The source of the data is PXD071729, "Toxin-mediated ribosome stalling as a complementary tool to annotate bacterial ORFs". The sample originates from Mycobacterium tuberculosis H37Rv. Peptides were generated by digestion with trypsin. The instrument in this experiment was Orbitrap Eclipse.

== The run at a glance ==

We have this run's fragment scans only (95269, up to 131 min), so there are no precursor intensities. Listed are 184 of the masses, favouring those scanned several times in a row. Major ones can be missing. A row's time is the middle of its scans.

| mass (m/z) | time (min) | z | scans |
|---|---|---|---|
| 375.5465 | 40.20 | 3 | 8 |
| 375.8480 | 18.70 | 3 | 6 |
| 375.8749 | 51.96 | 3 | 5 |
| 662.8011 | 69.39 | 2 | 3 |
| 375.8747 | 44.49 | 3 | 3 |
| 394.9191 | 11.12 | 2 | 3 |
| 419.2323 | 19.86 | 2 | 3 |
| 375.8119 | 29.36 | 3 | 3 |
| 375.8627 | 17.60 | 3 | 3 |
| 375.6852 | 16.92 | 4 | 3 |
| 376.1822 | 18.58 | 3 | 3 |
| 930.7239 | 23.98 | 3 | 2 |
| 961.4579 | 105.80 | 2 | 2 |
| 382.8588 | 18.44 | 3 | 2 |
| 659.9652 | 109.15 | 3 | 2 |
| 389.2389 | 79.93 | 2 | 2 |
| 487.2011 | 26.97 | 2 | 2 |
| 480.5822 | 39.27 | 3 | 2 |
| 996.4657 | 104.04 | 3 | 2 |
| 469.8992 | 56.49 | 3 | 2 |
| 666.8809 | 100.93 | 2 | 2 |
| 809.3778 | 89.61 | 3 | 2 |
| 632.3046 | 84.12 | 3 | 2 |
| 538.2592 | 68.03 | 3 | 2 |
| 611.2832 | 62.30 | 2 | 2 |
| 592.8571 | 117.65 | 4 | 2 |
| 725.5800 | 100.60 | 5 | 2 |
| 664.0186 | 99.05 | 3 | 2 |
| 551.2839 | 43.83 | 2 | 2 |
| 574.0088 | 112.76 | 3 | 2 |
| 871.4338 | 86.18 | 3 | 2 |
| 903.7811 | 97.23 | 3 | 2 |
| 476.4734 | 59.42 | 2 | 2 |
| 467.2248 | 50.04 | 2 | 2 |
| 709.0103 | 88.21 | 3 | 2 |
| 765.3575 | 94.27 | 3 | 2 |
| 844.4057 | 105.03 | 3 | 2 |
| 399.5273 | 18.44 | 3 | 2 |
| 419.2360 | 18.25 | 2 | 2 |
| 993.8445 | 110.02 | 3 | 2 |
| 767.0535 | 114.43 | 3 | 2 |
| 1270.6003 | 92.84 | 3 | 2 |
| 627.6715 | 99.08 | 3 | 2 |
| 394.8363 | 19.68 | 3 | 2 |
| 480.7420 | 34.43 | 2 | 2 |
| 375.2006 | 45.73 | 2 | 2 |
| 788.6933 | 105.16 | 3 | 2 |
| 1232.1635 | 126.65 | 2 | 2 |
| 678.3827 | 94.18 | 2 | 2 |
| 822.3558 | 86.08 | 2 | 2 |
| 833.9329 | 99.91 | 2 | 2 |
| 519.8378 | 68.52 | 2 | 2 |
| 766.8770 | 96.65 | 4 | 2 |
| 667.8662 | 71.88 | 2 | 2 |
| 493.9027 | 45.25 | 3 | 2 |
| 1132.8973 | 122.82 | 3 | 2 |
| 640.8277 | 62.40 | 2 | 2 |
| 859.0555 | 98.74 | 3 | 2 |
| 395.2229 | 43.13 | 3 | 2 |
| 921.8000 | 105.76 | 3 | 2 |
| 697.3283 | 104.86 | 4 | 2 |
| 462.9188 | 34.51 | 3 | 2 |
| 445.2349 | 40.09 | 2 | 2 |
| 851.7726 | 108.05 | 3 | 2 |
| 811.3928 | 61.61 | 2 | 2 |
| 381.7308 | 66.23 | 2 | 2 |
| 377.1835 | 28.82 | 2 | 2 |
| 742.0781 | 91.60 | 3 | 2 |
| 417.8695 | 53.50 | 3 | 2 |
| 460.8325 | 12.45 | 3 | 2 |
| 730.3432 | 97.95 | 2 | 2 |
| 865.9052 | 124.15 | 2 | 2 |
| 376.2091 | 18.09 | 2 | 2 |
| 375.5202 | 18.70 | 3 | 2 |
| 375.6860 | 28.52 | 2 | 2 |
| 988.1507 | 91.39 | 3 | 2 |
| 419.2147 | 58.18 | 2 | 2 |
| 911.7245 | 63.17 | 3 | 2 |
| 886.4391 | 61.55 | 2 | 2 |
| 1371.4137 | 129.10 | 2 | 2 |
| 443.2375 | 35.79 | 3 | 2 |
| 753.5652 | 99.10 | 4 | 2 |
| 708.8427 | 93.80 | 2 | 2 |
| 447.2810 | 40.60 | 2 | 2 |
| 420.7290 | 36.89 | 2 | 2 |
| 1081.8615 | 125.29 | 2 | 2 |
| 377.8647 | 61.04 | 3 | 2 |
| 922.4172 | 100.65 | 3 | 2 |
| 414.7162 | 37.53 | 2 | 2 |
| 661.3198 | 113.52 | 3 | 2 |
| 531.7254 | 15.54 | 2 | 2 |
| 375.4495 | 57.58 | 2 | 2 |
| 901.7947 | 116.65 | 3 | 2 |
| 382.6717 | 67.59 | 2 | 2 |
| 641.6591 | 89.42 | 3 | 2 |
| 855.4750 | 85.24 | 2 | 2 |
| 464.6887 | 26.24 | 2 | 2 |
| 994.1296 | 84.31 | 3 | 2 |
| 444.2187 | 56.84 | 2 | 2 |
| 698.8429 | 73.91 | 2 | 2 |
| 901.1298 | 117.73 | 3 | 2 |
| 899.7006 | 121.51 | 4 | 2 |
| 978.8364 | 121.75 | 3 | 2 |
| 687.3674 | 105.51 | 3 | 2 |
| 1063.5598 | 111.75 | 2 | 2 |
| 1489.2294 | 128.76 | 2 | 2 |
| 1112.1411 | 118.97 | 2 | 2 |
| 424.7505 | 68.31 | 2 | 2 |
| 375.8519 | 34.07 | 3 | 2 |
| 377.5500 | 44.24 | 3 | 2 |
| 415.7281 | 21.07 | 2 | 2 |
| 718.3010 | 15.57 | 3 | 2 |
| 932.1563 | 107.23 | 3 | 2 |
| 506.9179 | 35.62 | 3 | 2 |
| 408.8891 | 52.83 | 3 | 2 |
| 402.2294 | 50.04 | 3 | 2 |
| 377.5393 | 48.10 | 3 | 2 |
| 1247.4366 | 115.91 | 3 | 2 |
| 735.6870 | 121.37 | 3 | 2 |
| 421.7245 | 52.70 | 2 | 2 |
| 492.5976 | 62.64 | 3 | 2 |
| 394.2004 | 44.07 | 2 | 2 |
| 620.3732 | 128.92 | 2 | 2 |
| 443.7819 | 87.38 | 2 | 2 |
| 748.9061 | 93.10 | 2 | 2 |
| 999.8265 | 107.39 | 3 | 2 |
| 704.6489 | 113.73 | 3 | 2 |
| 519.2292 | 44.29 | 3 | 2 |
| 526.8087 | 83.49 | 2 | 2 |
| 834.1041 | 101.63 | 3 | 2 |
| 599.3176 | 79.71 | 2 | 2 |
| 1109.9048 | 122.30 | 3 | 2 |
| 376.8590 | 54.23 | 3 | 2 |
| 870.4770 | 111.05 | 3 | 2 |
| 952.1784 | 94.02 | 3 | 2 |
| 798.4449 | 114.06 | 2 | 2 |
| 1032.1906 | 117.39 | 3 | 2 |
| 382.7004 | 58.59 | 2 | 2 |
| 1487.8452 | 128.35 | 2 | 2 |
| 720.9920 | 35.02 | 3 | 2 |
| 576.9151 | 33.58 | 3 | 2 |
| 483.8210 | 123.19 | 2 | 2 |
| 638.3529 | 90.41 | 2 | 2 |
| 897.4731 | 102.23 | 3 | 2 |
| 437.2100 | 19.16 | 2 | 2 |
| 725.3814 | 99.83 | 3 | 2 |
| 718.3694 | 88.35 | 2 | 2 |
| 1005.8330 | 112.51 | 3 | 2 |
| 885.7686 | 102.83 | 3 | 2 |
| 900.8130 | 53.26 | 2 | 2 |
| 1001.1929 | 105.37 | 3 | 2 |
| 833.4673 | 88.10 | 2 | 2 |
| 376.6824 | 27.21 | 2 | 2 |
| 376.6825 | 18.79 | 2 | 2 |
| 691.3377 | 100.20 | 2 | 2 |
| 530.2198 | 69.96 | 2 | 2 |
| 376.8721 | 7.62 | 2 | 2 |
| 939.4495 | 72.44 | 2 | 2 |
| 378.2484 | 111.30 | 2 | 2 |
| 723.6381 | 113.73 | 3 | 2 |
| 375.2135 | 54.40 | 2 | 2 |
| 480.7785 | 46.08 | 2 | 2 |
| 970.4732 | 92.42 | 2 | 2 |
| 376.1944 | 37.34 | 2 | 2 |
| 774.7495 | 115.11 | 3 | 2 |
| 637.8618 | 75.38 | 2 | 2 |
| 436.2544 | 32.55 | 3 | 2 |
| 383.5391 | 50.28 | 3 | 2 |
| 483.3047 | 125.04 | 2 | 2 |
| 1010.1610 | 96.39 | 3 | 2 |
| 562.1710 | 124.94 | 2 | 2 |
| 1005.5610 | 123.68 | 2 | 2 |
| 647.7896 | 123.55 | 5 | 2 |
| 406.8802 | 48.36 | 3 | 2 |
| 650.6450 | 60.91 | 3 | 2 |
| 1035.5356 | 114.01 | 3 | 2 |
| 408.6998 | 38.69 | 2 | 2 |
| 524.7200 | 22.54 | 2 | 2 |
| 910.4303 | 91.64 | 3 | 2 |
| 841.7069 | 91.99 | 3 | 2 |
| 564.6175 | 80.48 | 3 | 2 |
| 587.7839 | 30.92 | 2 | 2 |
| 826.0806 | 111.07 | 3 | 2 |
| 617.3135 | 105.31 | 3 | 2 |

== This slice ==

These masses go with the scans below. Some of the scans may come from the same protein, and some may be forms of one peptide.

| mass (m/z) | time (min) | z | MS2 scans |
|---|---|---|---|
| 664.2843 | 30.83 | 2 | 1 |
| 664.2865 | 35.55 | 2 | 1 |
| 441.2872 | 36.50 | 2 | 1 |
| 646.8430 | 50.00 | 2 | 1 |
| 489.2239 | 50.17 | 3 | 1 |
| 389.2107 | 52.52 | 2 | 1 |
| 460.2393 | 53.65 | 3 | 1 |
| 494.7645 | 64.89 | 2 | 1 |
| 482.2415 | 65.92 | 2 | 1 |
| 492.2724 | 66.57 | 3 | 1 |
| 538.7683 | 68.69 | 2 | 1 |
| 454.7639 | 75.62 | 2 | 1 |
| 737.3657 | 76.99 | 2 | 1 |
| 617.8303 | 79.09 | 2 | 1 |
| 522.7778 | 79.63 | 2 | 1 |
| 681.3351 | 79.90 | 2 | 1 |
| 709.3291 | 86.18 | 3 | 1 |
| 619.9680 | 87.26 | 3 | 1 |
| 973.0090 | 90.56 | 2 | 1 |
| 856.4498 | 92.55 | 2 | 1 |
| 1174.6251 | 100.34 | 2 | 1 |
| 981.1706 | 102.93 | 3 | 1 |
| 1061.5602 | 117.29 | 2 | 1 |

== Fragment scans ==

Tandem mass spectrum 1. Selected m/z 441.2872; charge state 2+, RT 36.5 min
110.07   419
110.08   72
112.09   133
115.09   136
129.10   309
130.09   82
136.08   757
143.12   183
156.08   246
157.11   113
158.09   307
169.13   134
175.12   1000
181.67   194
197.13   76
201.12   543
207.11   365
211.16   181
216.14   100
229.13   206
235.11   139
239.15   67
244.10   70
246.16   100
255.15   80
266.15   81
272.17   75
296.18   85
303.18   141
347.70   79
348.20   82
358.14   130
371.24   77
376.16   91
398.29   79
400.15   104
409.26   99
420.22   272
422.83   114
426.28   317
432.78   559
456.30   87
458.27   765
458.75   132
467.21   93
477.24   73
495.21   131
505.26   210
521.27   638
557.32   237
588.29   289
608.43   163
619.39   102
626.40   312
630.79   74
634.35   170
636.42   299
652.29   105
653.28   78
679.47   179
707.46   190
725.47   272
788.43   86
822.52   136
Rank 1: RVVAPLAR
Conf.: 99%
Annotated peaks:
immonium R-NH3	112.09
y1-H2O	157.11
y1-NH3	158.09
y1	175.12
y2-NH3	229.13
b2-NH3	239.15
y2	246.16
a4	398.29
b4-NH3	409.26
b4	426.28
precursor-NH3++	432.78
y4	456.30
a6	608.43
b6-NH3	619.39
y6	626.40
b6	636.42
b7	707.46
y7	725.47

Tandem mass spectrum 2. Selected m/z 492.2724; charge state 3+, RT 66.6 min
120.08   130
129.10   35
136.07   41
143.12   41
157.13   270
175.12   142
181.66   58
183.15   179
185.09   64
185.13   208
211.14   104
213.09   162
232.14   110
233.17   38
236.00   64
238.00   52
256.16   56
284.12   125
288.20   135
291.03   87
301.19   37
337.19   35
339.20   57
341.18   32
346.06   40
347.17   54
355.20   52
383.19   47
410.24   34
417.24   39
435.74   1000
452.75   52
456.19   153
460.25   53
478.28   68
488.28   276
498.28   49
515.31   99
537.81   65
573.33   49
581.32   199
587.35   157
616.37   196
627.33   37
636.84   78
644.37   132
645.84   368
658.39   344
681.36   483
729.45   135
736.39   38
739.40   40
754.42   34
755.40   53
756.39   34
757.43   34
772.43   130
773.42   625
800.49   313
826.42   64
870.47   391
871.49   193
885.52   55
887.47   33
Rank 1: IAESGIFIEPSRR
Conf.: 99%
Annotated peaks:
immonium F	120.08
a2	157.13
y1	175.12
b2	185.13
b4-H2O	383.19
y7++	452.75
y4-NH3	498.28
y4	515.31
y9++	537.81
y10++	581.32
y5-NH3	627.33
y11-H2O++	636.84
y11++	645.84
y12++	681.36
y6	757.43
y7-NH3	887.47
Likely also present: IPDAVAELR, charge 2, m/z 492.28; its peaks: b2 211.14, y2 288.20, y3 417.24, y4 488.28, y5 587.35, y6 658.39, y7 773.42, y8 870.47

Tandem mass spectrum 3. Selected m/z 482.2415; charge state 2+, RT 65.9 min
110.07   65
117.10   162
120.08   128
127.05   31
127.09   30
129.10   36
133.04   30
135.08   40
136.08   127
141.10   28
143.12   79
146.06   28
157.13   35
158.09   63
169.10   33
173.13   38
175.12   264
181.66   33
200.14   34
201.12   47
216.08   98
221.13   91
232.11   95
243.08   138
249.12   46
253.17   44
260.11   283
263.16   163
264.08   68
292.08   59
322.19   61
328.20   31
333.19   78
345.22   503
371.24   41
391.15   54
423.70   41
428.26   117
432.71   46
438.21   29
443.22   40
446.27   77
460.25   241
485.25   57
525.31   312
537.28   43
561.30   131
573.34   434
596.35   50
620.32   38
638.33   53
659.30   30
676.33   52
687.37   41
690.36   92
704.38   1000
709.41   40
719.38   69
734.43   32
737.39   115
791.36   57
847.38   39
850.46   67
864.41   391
Rank 1: VC[+57.0215]MIDGLR
Conf.: 99%
Annotated peaks:
immonium C(cam)	133.04
y1-NH3	158.09
y1	175.12
a2	232.11
b2	260.11
C[+57.0215]M-CO internal	264.08
C[+57.0215]M internal	292.08
y3-NH3	328.20
y3	345.22
b3	391.15
y7-H2O++	423.70
y7++	432.71
y4-NH3	443.22
y4	460.25
y5	573.34
y6	704.38
y7-NH3	847.38
y7	864.41
Likely also present: GSGVHVTVLAPGPVR, charge 3, m/z 482.61; its peaks: y3 371.24, y4 428.26, b5 438.21, y5 525.31, b6 537.28, y6 596.35, b7 638.33, b8 737.39

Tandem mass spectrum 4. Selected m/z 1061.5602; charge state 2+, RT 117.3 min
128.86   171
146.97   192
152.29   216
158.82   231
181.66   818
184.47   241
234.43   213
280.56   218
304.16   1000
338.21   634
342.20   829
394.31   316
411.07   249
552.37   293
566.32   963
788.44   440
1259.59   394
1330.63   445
Rank 1: [-17.0265]-QLLLDLLANNQDLAGKDER
Conf.: 90%
Annotated peaks:
y2	304.16
b3	338.21
LLD internal	342.20
b5	566.32
y7	788.44
y11	1259.59
y12	1330.63

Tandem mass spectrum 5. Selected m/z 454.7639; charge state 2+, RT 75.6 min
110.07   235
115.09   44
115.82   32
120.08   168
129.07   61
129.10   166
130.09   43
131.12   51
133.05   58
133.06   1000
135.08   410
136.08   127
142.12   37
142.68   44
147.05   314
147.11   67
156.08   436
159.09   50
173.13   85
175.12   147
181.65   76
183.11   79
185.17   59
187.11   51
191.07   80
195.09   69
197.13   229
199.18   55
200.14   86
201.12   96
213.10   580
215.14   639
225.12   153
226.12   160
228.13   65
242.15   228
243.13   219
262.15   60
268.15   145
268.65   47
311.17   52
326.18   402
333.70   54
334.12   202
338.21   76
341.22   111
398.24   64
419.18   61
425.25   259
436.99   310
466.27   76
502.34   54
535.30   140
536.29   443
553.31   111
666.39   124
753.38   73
Rank 1: ELIQVLGH
Conf.: 99%
Annotated peaks:
immonium H	110.07
y1	156.08
y2-H2O	195.09
QV-CO internal	200.14
y2	213.10
a2	215.14
b2-H2O	225.12
QV internal	228.13
IQ internal	242.15
b2	243.13
y3	326.18
y6++	333.70
b3-H2O	338.21
IQV internal	341.22
QVLG internal	398.24
y4	425.25
b4-H2O	466.27
y5-NH3	536.29
y5	553.31
y6	666.39

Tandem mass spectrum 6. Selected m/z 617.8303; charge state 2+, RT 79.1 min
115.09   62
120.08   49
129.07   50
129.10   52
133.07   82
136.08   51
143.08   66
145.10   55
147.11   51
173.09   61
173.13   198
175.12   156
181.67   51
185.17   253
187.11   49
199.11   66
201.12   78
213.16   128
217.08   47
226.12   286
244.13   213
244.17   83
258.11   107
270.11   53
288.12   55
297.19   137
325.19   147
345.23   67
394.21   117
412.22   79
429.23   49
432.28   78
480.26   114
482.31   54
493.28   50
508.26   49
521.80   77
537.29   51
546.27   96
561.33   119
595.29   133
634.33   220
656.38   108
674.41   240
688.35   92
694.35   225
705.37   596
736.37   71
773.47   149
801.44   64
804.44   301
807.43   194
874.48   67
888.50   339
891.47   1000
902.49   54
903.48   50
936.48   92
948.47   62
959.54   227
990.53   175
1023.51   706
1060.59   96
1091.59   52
Rank 1: SSTADVIETLAK
Conf.: 90%
Annotated peaks:
y1-H2O	129.10
y1	147.11
y2-NH3	201.12
b3-H2O	258.11
y4	432.28
y10-H2O++	521.80
y5	561.33
y6	674.41
y7	773.47
y8	888.50
y9	959.54
y10	1060.59
Likely also present: LVSEIVDAYAR, charge 2, m/z 618.34; its peaks: y1 175.12, b2 213.16, b4 429.23, y4 480.26, y5 595.29, y6 694.35, y7 807.43, y8 936.48, y9 1023.51

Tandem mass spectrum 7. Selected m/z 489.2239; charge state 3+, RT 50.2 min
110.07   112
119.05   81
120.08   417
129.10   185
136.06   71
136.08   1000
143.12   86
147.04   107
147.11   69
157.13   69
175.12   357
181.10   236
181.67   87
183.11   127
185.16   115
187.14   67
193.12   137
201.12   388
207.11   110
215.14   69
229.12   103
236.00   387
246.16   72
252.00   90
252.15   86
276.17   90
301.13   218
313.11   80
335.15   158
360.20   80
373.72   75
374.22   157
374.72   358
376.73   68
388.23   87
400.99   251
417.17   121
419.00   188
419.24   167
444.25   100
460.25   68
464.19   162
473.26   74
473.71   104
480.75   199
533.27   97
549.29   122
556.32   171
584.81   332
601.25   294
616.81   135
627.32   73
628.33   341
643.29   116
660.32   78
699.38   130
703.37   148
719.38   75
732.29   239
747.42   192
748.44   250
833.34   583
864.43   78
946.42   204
Rank 1: YQEVITMHEC[+57.0215]R
Conf.: 99%
Annotated peaks:
immonium H	110.07
immonium Y	136.08
y1	175.12
y4++	301.13
y2	335.15
y6++	417.17
y3	464.19
y7++	473.71
y4	601.25
y10-NH3++	643.29
y5	732.29
y6	833.34
y7	946.42

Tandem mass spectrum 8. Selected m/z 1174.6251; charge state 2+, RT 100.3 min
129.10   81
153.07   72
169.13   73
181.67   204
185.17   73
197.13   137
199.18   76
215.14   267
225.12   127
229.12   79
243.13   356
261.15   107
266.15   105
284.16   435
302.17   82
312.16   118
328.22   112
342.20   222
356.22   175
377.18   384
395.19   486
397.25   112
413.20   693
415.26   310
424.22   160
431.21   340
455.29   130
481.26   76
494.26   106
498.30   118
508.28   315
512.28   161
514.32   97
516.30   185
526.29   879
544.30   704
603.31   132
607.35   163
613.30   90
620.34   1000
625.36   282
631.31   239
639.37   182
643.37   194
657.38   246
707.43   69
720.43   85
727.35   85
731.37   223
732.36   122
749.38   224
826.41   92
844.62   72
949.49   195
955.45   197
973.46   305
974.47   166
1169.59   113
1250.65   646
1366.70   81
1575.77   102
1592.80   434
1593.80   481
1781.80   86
Rank 1: EISTIIVPSGTPGFTVEPVYNK
Conf.: 99%
Annotated peaks:
y1-H2O	129.10
VP-CO internal	169.13
VP internal	197.13
a2	215.14
b2-H2O	225.12
VE internal	229.12
b2	243.13
y2	261.15
VPS-H2O internal	266.15
VPS internal	284.16
a3	302.17
b3-H2O	312.16
TII internal	328.22
VYN internal	377.18
IVPS internal	397.25
b4-H2O	413.20
ISTI internal	415.26
y3	424.22
b4	431.21
a5	516.30
b5-H2O	526.29
b5	544.30
y5-NH3	603.31
y5	620.34
PGFTVE internal	631.31
b6-H2O	639.37
b6	657.38
y6-H2O	731.37
y6-NH3	732.36
y6	749.38
y8	949.49
y11	1250.65
y15-NH3	1575.77
y15	1592.80
y15 M+1	1593.80

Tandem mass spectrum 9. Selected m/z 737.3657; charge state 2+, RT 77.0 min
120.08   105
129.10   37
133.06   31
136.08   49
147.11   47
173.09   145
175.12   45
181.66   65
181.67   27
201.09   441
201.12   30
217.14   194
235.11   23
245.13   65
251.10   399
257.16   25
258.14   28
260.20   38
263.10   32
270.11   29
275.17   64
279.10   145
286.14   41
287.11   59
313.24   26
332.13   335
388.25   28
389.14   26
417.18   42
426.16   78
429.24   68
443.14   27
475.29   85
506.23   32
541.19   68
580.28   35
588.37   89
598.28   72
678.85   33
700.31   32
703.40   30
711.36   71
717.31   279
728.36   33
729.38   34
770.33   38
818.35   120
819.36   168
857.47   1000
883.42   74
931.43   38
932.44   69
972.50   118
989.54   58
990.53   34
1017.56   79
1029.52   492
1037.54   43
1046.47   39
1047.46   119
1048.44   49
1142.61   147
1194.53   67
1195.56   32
Rank 1: AEMIGDPGDLSQIK
Conf.: 99%
Annotated peaks:
y1-H2O	129.10
y1	147.11
a2	173.09
b2	201.09
LS internal	201.12
MI-CO internal	217.14
MI internal	245.13
y2	260.20
GDP internal	270.11
IGD internal	286.14
b3	332.13
y3	388.25
y8++	429.24
y4	475.29
y5	588.37
PGDLSQ internal	598.28
y6	703.40
precursor-H2O++	728.36
y8	857.47
y9	972.50
y10	1029.52
y11	1142.61
Likely also present: DYFDLTPDDDQK, charge 2, m/z 736.32; its peaks: y2 275.17, b2 279.10, b3 426.16, b4 541.19, y6 717.31, y7 818.35, y8 931.43, y9 1046.47

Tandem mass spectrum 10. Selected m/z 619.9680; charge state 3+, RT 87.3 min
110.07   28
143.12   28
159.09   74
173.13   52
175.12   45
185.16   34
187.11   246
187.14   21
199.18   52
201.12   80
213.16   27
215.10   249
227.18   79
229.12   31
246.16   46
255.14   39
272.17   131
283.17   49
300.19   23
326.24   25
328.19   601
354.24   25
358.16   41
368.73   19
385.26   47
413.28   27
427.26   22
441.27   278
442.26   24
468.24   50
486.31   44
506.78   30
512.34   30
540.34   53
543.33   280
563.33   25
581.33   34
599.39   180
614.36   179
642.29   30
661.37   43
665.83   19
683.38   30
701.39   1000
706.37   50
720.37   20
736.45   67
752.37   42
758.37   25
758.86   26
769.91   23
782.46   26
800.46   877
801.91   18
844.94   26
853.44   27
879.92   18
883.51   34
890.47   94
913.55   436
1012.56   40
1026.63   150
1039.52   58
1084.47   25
Rank 1: VGWNASDTHPLTFADAR
Conf.: 90%
Annotated peaks:
immonium H	110.07
immonium W	159.09
y1	175.12
y2	246.16
y12++	665.83
y14++	758.37
y16++	879.92
y8	890.47
Likely also present: DVLLVSAGTIPR, charge 2, m/z 620.87; its peaks: b2 215.10, y2 272.17, b3 328.19, y3 385.26, b4 441.27, y4 486.31, b5 540.34, y5 543.33, y6 614.36, y7 701.39, y8 800.46, y9 913.55, y10 1026.63

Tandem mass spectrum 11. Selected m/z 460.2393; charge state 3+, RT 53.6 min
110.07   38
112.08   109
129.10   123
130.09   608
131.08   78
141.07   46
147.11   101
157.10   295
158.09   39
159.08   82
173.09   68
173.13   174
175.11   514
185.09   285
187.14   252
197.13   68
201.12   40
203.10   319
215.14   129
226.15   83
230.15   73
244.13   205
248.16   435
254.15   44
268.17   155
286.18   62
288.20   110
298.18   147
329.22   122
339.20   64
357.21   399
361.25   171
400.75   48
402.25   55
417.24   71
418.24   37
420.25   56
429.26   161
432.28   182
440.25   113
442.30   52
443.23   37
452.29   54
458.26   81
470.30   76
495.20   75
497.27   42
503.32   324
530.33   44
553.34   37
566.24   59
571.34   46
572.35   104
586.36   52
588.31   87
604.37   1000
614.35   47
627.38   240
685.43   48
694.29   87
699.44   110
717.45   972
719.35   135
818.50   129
Rank 1: SADNHQVPIEIR
Conf.: 90%
Annotated peaks:
immonium H	110.07
a2	131.08
b2-H2O	141.07
y1-NH3	158.09
b2	159.08
y2	288.20
y3	417.24
y4	530.33
y5	627.38

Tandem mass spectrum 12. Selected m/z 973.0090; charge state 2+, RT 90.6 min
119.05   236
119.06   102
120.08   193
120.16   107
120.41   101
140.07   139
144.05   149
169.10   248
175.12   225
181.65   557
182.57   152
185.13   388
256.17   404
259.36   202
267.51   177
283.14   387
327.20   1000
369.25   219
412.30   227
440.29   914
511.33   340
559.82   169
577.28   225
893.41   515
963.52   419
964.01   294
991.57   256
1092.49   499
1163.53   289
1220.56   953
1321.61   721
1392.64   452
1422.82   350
Rank 1: IAIAALATGAAQGC[+57.0215]VDESVK
Conf.: 98%
Annotated peaks:
b2	185.13
AIA internal	256.17
AIAA internal	327.20
b4	369.25
a5	412.30
b5	440.29
y5	577.28
y8	893.41
precursor-H2O++	964.01
y10	1092.49
y11	1163.53
y12	1220.56
y13	1321.61
y14	1392.64

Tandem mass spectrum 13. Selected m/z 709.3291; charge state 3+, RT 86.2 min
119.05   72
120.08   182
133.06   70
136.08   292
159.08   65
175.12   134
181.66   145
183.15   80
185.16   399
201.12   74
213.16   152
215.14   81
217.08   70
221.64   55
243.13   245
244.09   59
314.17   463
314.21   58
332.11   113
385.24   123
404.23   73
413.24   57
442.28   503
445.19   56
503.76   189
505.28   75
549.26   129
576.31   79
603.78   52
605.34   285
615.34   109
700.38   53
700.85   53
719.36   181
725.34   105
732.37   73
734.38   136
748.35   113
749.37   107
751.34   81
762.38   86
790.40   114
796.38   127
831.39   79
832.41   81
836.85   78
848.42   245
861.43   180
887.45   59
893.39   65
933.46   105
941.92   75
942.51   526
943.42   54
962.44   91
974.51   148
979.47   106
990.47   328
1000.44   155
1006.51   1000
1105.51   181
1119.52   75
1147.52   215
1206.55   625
Rank 1: DATQIHGGYGFMNEYPVAR
Conf.: 90%
Annotated peaks:
immonium F	120.08
immonium Y	136.08
a2	159.08
y1	175.12
y4++	221.64
y4	442.28
y5	605.34
y6	734.38
y7-NH3	831.39
y7	848.42
b9	943.42
y8-NH3	962.44
y8	979.47
b10	1000.44
a11	1119.52
b11	1147.52
Likely also present: IEAVPIAGFAQM[+15.9949]R, charge 2, m/z 709.88; its peaks: b2 243.13, b3 314.17, b4 413.24, y6 725.34, y7 796.38, y9 1006.51

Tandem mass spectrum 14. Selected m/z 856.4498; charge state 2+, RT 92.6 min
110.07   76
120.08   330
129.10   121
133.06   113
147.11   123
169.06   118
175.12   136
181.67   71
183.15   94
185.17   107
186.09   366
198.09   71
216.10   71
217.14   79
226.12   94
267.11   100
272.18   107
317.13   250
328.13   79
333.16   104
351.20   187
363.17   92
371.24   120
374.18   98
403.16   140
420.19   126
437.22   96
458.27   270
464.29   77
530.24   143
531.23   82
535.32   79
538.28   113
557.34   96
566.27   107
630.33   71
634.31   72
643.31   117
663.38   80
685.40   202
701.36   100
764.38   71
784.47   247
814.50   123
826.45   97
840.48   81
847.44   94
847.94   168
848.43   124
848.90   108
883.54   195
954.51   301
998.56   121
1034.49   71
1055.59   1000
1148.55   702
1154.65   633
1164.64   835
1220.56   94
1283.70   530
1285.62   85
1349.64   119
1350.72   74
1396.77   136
Rank 1: QSFGQPIGAYQAIGFK
Conf.: 90%
Annotated peaks:
immonium F	120.08
y1-H2O	129.10
y1	147.11
b2-H2O	198.09
b2	216.10
FGQ internal	333.16
y3	351.20
b3	363.17
b4-NH3	403.16
b4	420.19
y4	464.29
b5-H2O	530.24
y5	535.32
y6	663.38
y7	826.45
precursor-H2O++	847.44
precursor-H2O++ M+1	847.94
y9	954.51
y11	1164.64

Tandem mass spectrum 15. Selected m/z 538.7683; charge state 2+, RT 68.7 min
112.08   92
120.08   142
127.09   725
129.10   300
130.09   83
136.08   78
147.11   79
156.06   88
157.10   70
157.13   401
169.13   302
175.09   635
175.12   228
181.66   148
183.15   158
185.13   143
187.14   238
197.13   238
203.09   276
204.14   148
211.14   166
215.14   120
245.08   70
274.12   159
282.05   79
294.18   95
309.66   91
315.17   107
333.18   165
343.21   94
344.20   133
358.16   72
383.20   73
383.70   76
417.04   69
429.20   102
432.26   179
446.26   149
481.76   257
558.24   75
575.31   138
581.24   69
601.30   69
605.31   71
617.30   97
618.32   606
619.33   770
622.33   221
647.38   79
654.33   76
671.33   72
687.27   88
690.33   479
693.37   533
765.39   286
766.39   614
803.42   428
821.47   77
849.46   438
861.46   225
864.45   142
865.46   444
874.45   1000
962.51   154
Rank 1: AMALDELEGK
Conf.: 99%
Annotated peaks:
y1-H2O	129.10
y1-NH3	130.09
y1	147.11
a2	175.09
b2	203.09
y2	204.14
b3	274.12
y3-H2O	315.17
y3	333.18
LDE internal	358.16
ALDE internal	429.20
y4	446.26
y5	575.31
y6	690.33
y7	803.42
y8	874.45

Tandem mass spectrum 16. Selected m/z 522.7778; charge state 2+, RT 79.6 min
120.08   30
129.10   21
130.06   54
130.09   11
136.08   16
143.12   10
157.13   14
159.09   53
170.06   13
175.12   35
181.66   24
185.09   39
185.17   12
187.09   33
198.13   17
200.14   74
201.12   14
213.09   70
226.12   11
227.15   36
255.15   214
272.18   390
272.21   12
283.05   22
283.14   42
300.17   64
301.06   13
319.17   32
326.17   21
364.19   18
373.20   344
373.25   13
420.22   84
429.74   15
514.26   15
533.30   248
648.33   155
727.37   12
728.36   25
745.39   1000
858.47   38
Rank 1: WLPDLTSGR
Conf.: 99%
Annotated peaks:
immonium W	159.09
y1	175.12
PD-CO internal	185.09
PD internal	213.09
a2	272.18
b2	300.17
y3	319.17
LPD internal	326.17
y7-H2O++	364.19
y7++	373.20
y4	420.22
y8++	429.74
precursor-NH3++	514.26
y5	533.30
y6	648.33
y7-H2O	727.37
y7-NH3	728.36
y7	745.39
y8	858.47

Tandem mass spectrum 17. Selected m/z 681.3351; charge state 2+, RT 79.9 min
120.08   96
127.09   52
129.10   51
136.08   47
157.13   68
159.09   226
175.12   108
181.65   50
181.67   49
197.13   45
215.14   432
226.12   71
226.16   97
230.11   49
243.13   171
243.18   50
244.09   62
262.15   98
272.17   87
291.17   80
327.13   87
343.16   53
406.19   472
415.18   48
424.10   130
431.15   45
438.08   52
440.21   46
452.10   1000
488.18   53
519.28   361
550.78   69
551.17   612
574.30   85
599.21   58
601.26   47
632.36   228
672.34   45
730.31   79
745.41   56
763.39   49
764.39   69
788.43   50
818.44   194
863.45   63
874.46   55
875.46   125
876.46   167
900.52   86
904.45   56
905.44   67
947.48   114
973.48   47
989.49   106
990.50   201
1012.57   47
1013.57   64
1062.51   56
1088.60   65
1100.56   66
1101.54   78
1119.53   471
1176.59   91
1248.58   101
Rank 1: LEGDEWIIN[+0.9840]GSK
Conf.: 99%
Annotated peaks:
y1-H2O	129.10
immonium W	159.09
a2	215.14
b2	243.13
y3	291.17
y4	406.19
b4	415.18
DEW internal	431.15
GDEW internal	488.18
y5	519.28
y6	632.36
y7	818.44
y8	947.48
y9	1062.51
y10	1119.53
y11	1248.58

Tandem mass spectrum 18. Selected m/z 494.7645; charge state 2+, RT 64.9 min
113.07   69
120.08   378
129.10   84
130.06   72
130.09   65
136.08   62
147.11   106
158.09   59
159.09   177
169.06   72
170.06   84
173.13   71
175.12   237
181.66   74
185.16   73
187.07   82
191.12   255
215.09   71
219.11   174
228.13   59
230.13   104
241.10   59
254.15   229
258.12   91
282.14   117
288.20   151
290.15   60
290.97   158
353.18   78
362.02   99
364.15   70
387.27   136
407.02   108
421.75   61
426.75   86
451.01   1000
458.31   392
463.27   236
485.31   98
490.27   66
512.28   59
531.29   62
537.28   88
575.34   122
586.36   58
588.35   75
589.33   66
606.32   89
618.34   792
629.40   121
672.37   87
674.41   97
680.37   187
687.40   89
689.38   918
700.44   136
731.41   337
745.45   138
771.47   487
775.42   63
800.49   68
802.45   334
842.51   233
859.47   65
Rank 1: EGIAC[+57.0215]AVLR
Conf.: 99%
Annotated peaks:
y1-NH3	158.09
b2-H2O	169.06
y1	175.12
b2	187.07
b3-H2O	282.14
y2	288.20
b4-H2O	353.18
y3	387.27
y4	458.31
y5	618.34
y6	689.38
y7	802.45
y8	859.47

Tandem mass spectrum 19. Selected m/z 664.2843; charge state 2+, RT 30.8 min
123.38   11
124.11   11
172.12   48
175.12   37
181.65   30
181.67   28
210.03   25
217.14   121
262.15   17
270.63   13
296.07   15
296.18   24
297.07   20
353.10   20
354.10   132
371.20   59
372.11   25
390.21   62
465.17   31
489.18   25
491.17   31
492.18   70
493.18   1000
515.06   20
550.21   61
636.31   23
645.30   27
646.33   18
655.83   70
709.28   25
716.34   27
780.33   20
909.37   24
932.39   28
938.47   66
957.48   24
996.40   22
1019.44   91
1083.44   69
Rank 1: MISSEAAM[+15.9949]DNSR
Conf.: 90%
Annotated peaks:
y1	175.12
a2	217.14
y2	262.15
y6-CH4SO	645.30
y6	709.28
y7	780.33
y8	909.37
y9	996.40
y10-CH4SO	1019.44
y10	1083.44

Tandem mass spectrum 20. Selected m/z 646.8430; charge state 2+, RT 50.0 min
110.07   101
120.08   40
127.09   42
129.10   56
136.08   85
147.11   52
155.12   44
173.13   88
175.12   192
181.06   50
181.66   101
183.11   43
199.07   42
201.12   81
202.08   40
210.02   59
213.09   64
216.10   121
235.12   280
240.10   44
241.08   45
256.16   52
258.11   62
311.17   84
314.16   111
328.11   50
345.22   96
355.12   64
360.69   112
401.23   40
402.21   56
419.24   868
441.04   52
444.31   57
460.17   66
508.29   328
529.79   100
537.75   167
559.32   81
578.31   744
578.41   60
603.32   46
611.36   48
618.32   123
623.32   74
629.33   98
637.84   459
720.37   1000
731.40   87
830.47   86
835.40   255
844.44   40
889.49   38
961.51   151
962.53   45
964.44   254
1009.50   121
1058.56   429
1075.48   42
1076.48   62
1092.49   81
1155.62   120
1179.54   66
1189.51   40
Rank 1: HPPMVLTSSAPR
Conf.: 99%
Annotated peaks:
immonium H	110.07
y1	175.12
b2	235.12
b3-H2O	314.16
y10++	529.79
y11++	578.31
y6	618.32
PMVLTS internal	629.33
precursor-H2O++	637.84
y7	731.40
y8	830.47
y9	961.51
y10	1058.56
y11	1155.62

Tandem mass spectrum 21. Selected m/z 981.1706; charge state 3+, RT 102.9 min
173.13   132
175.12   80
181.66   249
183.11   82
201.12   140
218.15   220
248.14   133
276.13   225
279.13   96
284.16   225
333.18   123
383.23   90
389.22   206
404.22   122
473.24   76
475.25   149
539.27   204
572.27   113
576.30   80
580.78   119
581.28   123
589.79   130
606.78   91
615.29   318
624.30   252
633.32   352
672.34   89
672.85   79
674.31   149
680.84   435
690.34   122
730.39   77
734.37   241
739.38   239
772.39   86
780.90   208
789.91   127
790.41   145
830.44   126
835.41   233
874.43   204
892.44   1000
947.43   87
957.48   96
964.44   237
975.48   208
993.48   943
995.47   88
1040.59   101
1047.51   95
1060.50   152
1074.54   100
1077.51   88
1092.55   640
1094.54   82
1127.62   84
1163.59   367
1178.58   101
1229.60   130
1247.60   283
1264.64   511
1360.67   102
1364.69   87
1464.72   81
Rank 1: QFITNSGTDITSLVTVTAVTGTTGTAADAK
Conf.: 99%
Annotated peaks:
y2-NH3	201.12
y2	218.15
a2	248.14
b2	276.13
y3	333.18
b3	389.22
y4	404.22
b4-NH3	473.24
y5	475.25
y6	576.30
y14-NH3++	624.30
y7	633.32
b6-NH3	674.31
y8	734.37
y18-NH3++	830.44
y9	835.41
y10-H2O	874.43
y10	892.44
b9	964.44
y11-H2O	975.48
y11	993.48
b10-NH3	1060.50
y12-H2O	1074.54
b10	1077.51
y12	1092.55
y13	1163.59
b11	1178.58
b12-H2O	1247.60
y14	1264.64
b13-H2O	1360.67

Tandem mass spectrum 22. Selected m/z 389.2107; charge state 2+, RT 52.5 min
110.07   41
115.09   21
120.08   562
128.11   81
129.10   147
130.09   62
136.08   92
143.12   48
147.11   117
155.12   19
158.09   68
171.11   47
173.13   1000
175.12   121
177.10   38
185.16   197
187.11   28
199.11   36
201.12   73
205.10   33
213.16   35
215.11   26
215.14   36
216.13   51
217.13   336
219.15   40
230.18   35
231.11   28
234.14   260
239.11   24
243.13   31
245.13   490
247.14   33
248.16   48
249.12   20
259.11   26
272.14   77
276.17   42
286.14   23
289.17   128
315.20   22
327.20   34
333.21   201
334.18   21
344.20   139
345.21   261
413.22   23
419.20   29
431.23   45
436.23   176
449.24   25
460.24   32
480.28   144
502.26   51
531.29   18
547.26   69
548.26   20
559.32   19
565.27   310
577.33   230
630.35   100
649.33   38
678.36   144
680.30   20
Rank 1: FGLDPTK
Conf.: 99%
Annotated peaks:
immonium F	120.08
y1-H2O	129.10
y1-NH3	130.09
y1	147.11
a2	177.10
b2	205.10
y2	248.16
y3-H2O	327.20
y3	345.21
y4	460.24
y6	630.35

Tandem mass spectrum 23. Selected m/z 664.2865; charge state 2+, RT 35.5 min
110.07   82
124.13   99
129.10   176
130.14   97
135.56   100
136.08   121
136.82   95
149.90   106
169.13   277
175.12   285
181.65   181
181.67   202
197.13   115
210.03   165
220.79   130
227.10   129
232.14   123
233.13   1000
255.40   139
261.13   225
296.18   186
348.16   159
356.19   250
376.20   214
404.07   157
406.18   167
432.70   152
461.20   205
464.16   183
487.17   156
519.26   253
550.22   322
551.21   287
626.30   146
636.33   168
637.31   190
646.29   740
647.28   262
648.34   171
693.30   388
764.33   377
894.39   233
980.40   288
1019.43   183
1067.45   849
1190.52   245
Rank 1: M[+15.9949]ISSEAAMDNSR
Conf.: 99%
Annotated peaks:
y1	175.12
b2-CH4SO	197.13
a2	233.13
b2	261.13
b3	348.16
y3	376.20
y6	693.30
y7	764.33
y9	980.40
y10	1067.45

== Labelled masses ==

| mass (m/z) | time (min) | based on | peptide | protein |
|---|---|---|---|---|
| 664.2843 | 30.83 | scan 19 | MISSEAAM[+15.9949]DNSR | fadE19 |
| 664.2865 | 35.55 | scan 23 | M[+15.9949]ISSEAAMDNSR | fadE19 |
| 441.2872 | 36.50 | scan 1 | RVVAPLAR | VWA domain-containing protein (P71923) |
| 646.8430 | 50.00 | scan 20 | HPPMVLTSSAPR | Rv0805 |
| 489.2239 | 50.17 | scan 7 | YQEVITMHEC[+57.0215]R | VWA domain-containing protein (P71923) |
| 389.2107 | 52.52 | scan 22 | FGLDPTK | Rv1218c |
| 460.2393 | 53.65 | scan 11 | SADNHQVPIEIR | Rv1218c |
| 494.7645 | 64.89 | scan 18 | EGIAC[+57.0215]AVLR | VWA domain-containing protein (P71923) |
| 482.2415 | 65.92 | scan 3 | VC[+57.0215]MIDGLR | Rv0805 |
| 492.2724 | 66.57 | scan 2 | IAESGIFIEPSRR | Rv0805 |
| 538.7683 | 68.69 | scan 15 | AMALDELEGK | VWA domain-containing protein (P71923) |
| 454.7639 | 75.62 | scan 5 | ELIQVLGH | Rv1218c |
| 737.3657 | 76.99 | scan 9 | AEMIGDPGDLSQIK | Rv1218c |
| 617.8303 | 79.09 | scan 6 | SSTADVIETLAK | typA |
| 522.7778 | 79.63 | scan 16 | WLPDLTSGR | fadE19 |
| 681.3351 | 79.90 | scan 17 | LEGDEWIIN[+0.9840]GSK | fadE19 |
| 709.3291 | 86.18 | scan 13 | DATQIHGGYGFMNEYPVAR | fadE19 |
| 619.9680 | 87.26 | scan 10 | VGWNASDTHPLTFADAR | fadE19 |
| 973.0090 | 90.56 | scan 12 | IAIAALATGAAQGC[+57.0215]VDESVK | fadE19 |
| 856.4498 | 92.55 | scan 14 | QSFGQPIGAYQAIGFK | fadE19 |
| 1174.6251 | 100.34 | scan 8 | EISTIIVPSGTPGFTVEPVYNK | fadE19 |
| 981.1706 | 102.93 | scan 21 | QFITNSGTDITSLVTVTAVTGTTGTAADAK | fadE19 |
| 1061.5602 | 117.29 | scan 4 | [-17.0265]-QLLLDLLANNQDLAGKDER | VWA domain-containing protein (P71923) |

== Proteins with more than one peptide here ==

- Scans 1, 4, 7, 15 and 18: 5 peptides of VWA domain-containing protein (Rv2425c, P71923). These scans cover residues 60-68, 116-134, 165-174, 254-261 and 455-465 of its 480 residues.
- Scans 2, 3 and 20: 3 peptides of cAMP/cGMP dual specificity phosphodiesterase Rv0805 (Rv0805, P9WP65). These scans cover residues 121-128, 285-297 and 303-314 of its 318 residues.
- Scans 5, 9, 11 and 22: 4 peptides of Multidrug efflux system ATP-binding protein Rv1218c (Rv1218c, O86311). These scans cover residues 2-13, 125-131, 232-245 and 268-275 of its 311 residues.
- Scans 8, 10, 12, 13, 14, 16, 17, 19, 21 and 23: 9 peptides of Possible acyl-CoA dehydrogenase FadE19 (MMGC) (fadE19, I6Y0W5). These scans cover residues 118-126, 151-192, 194-232, 258-277, 283-298 and 335-365 of its 394 residues.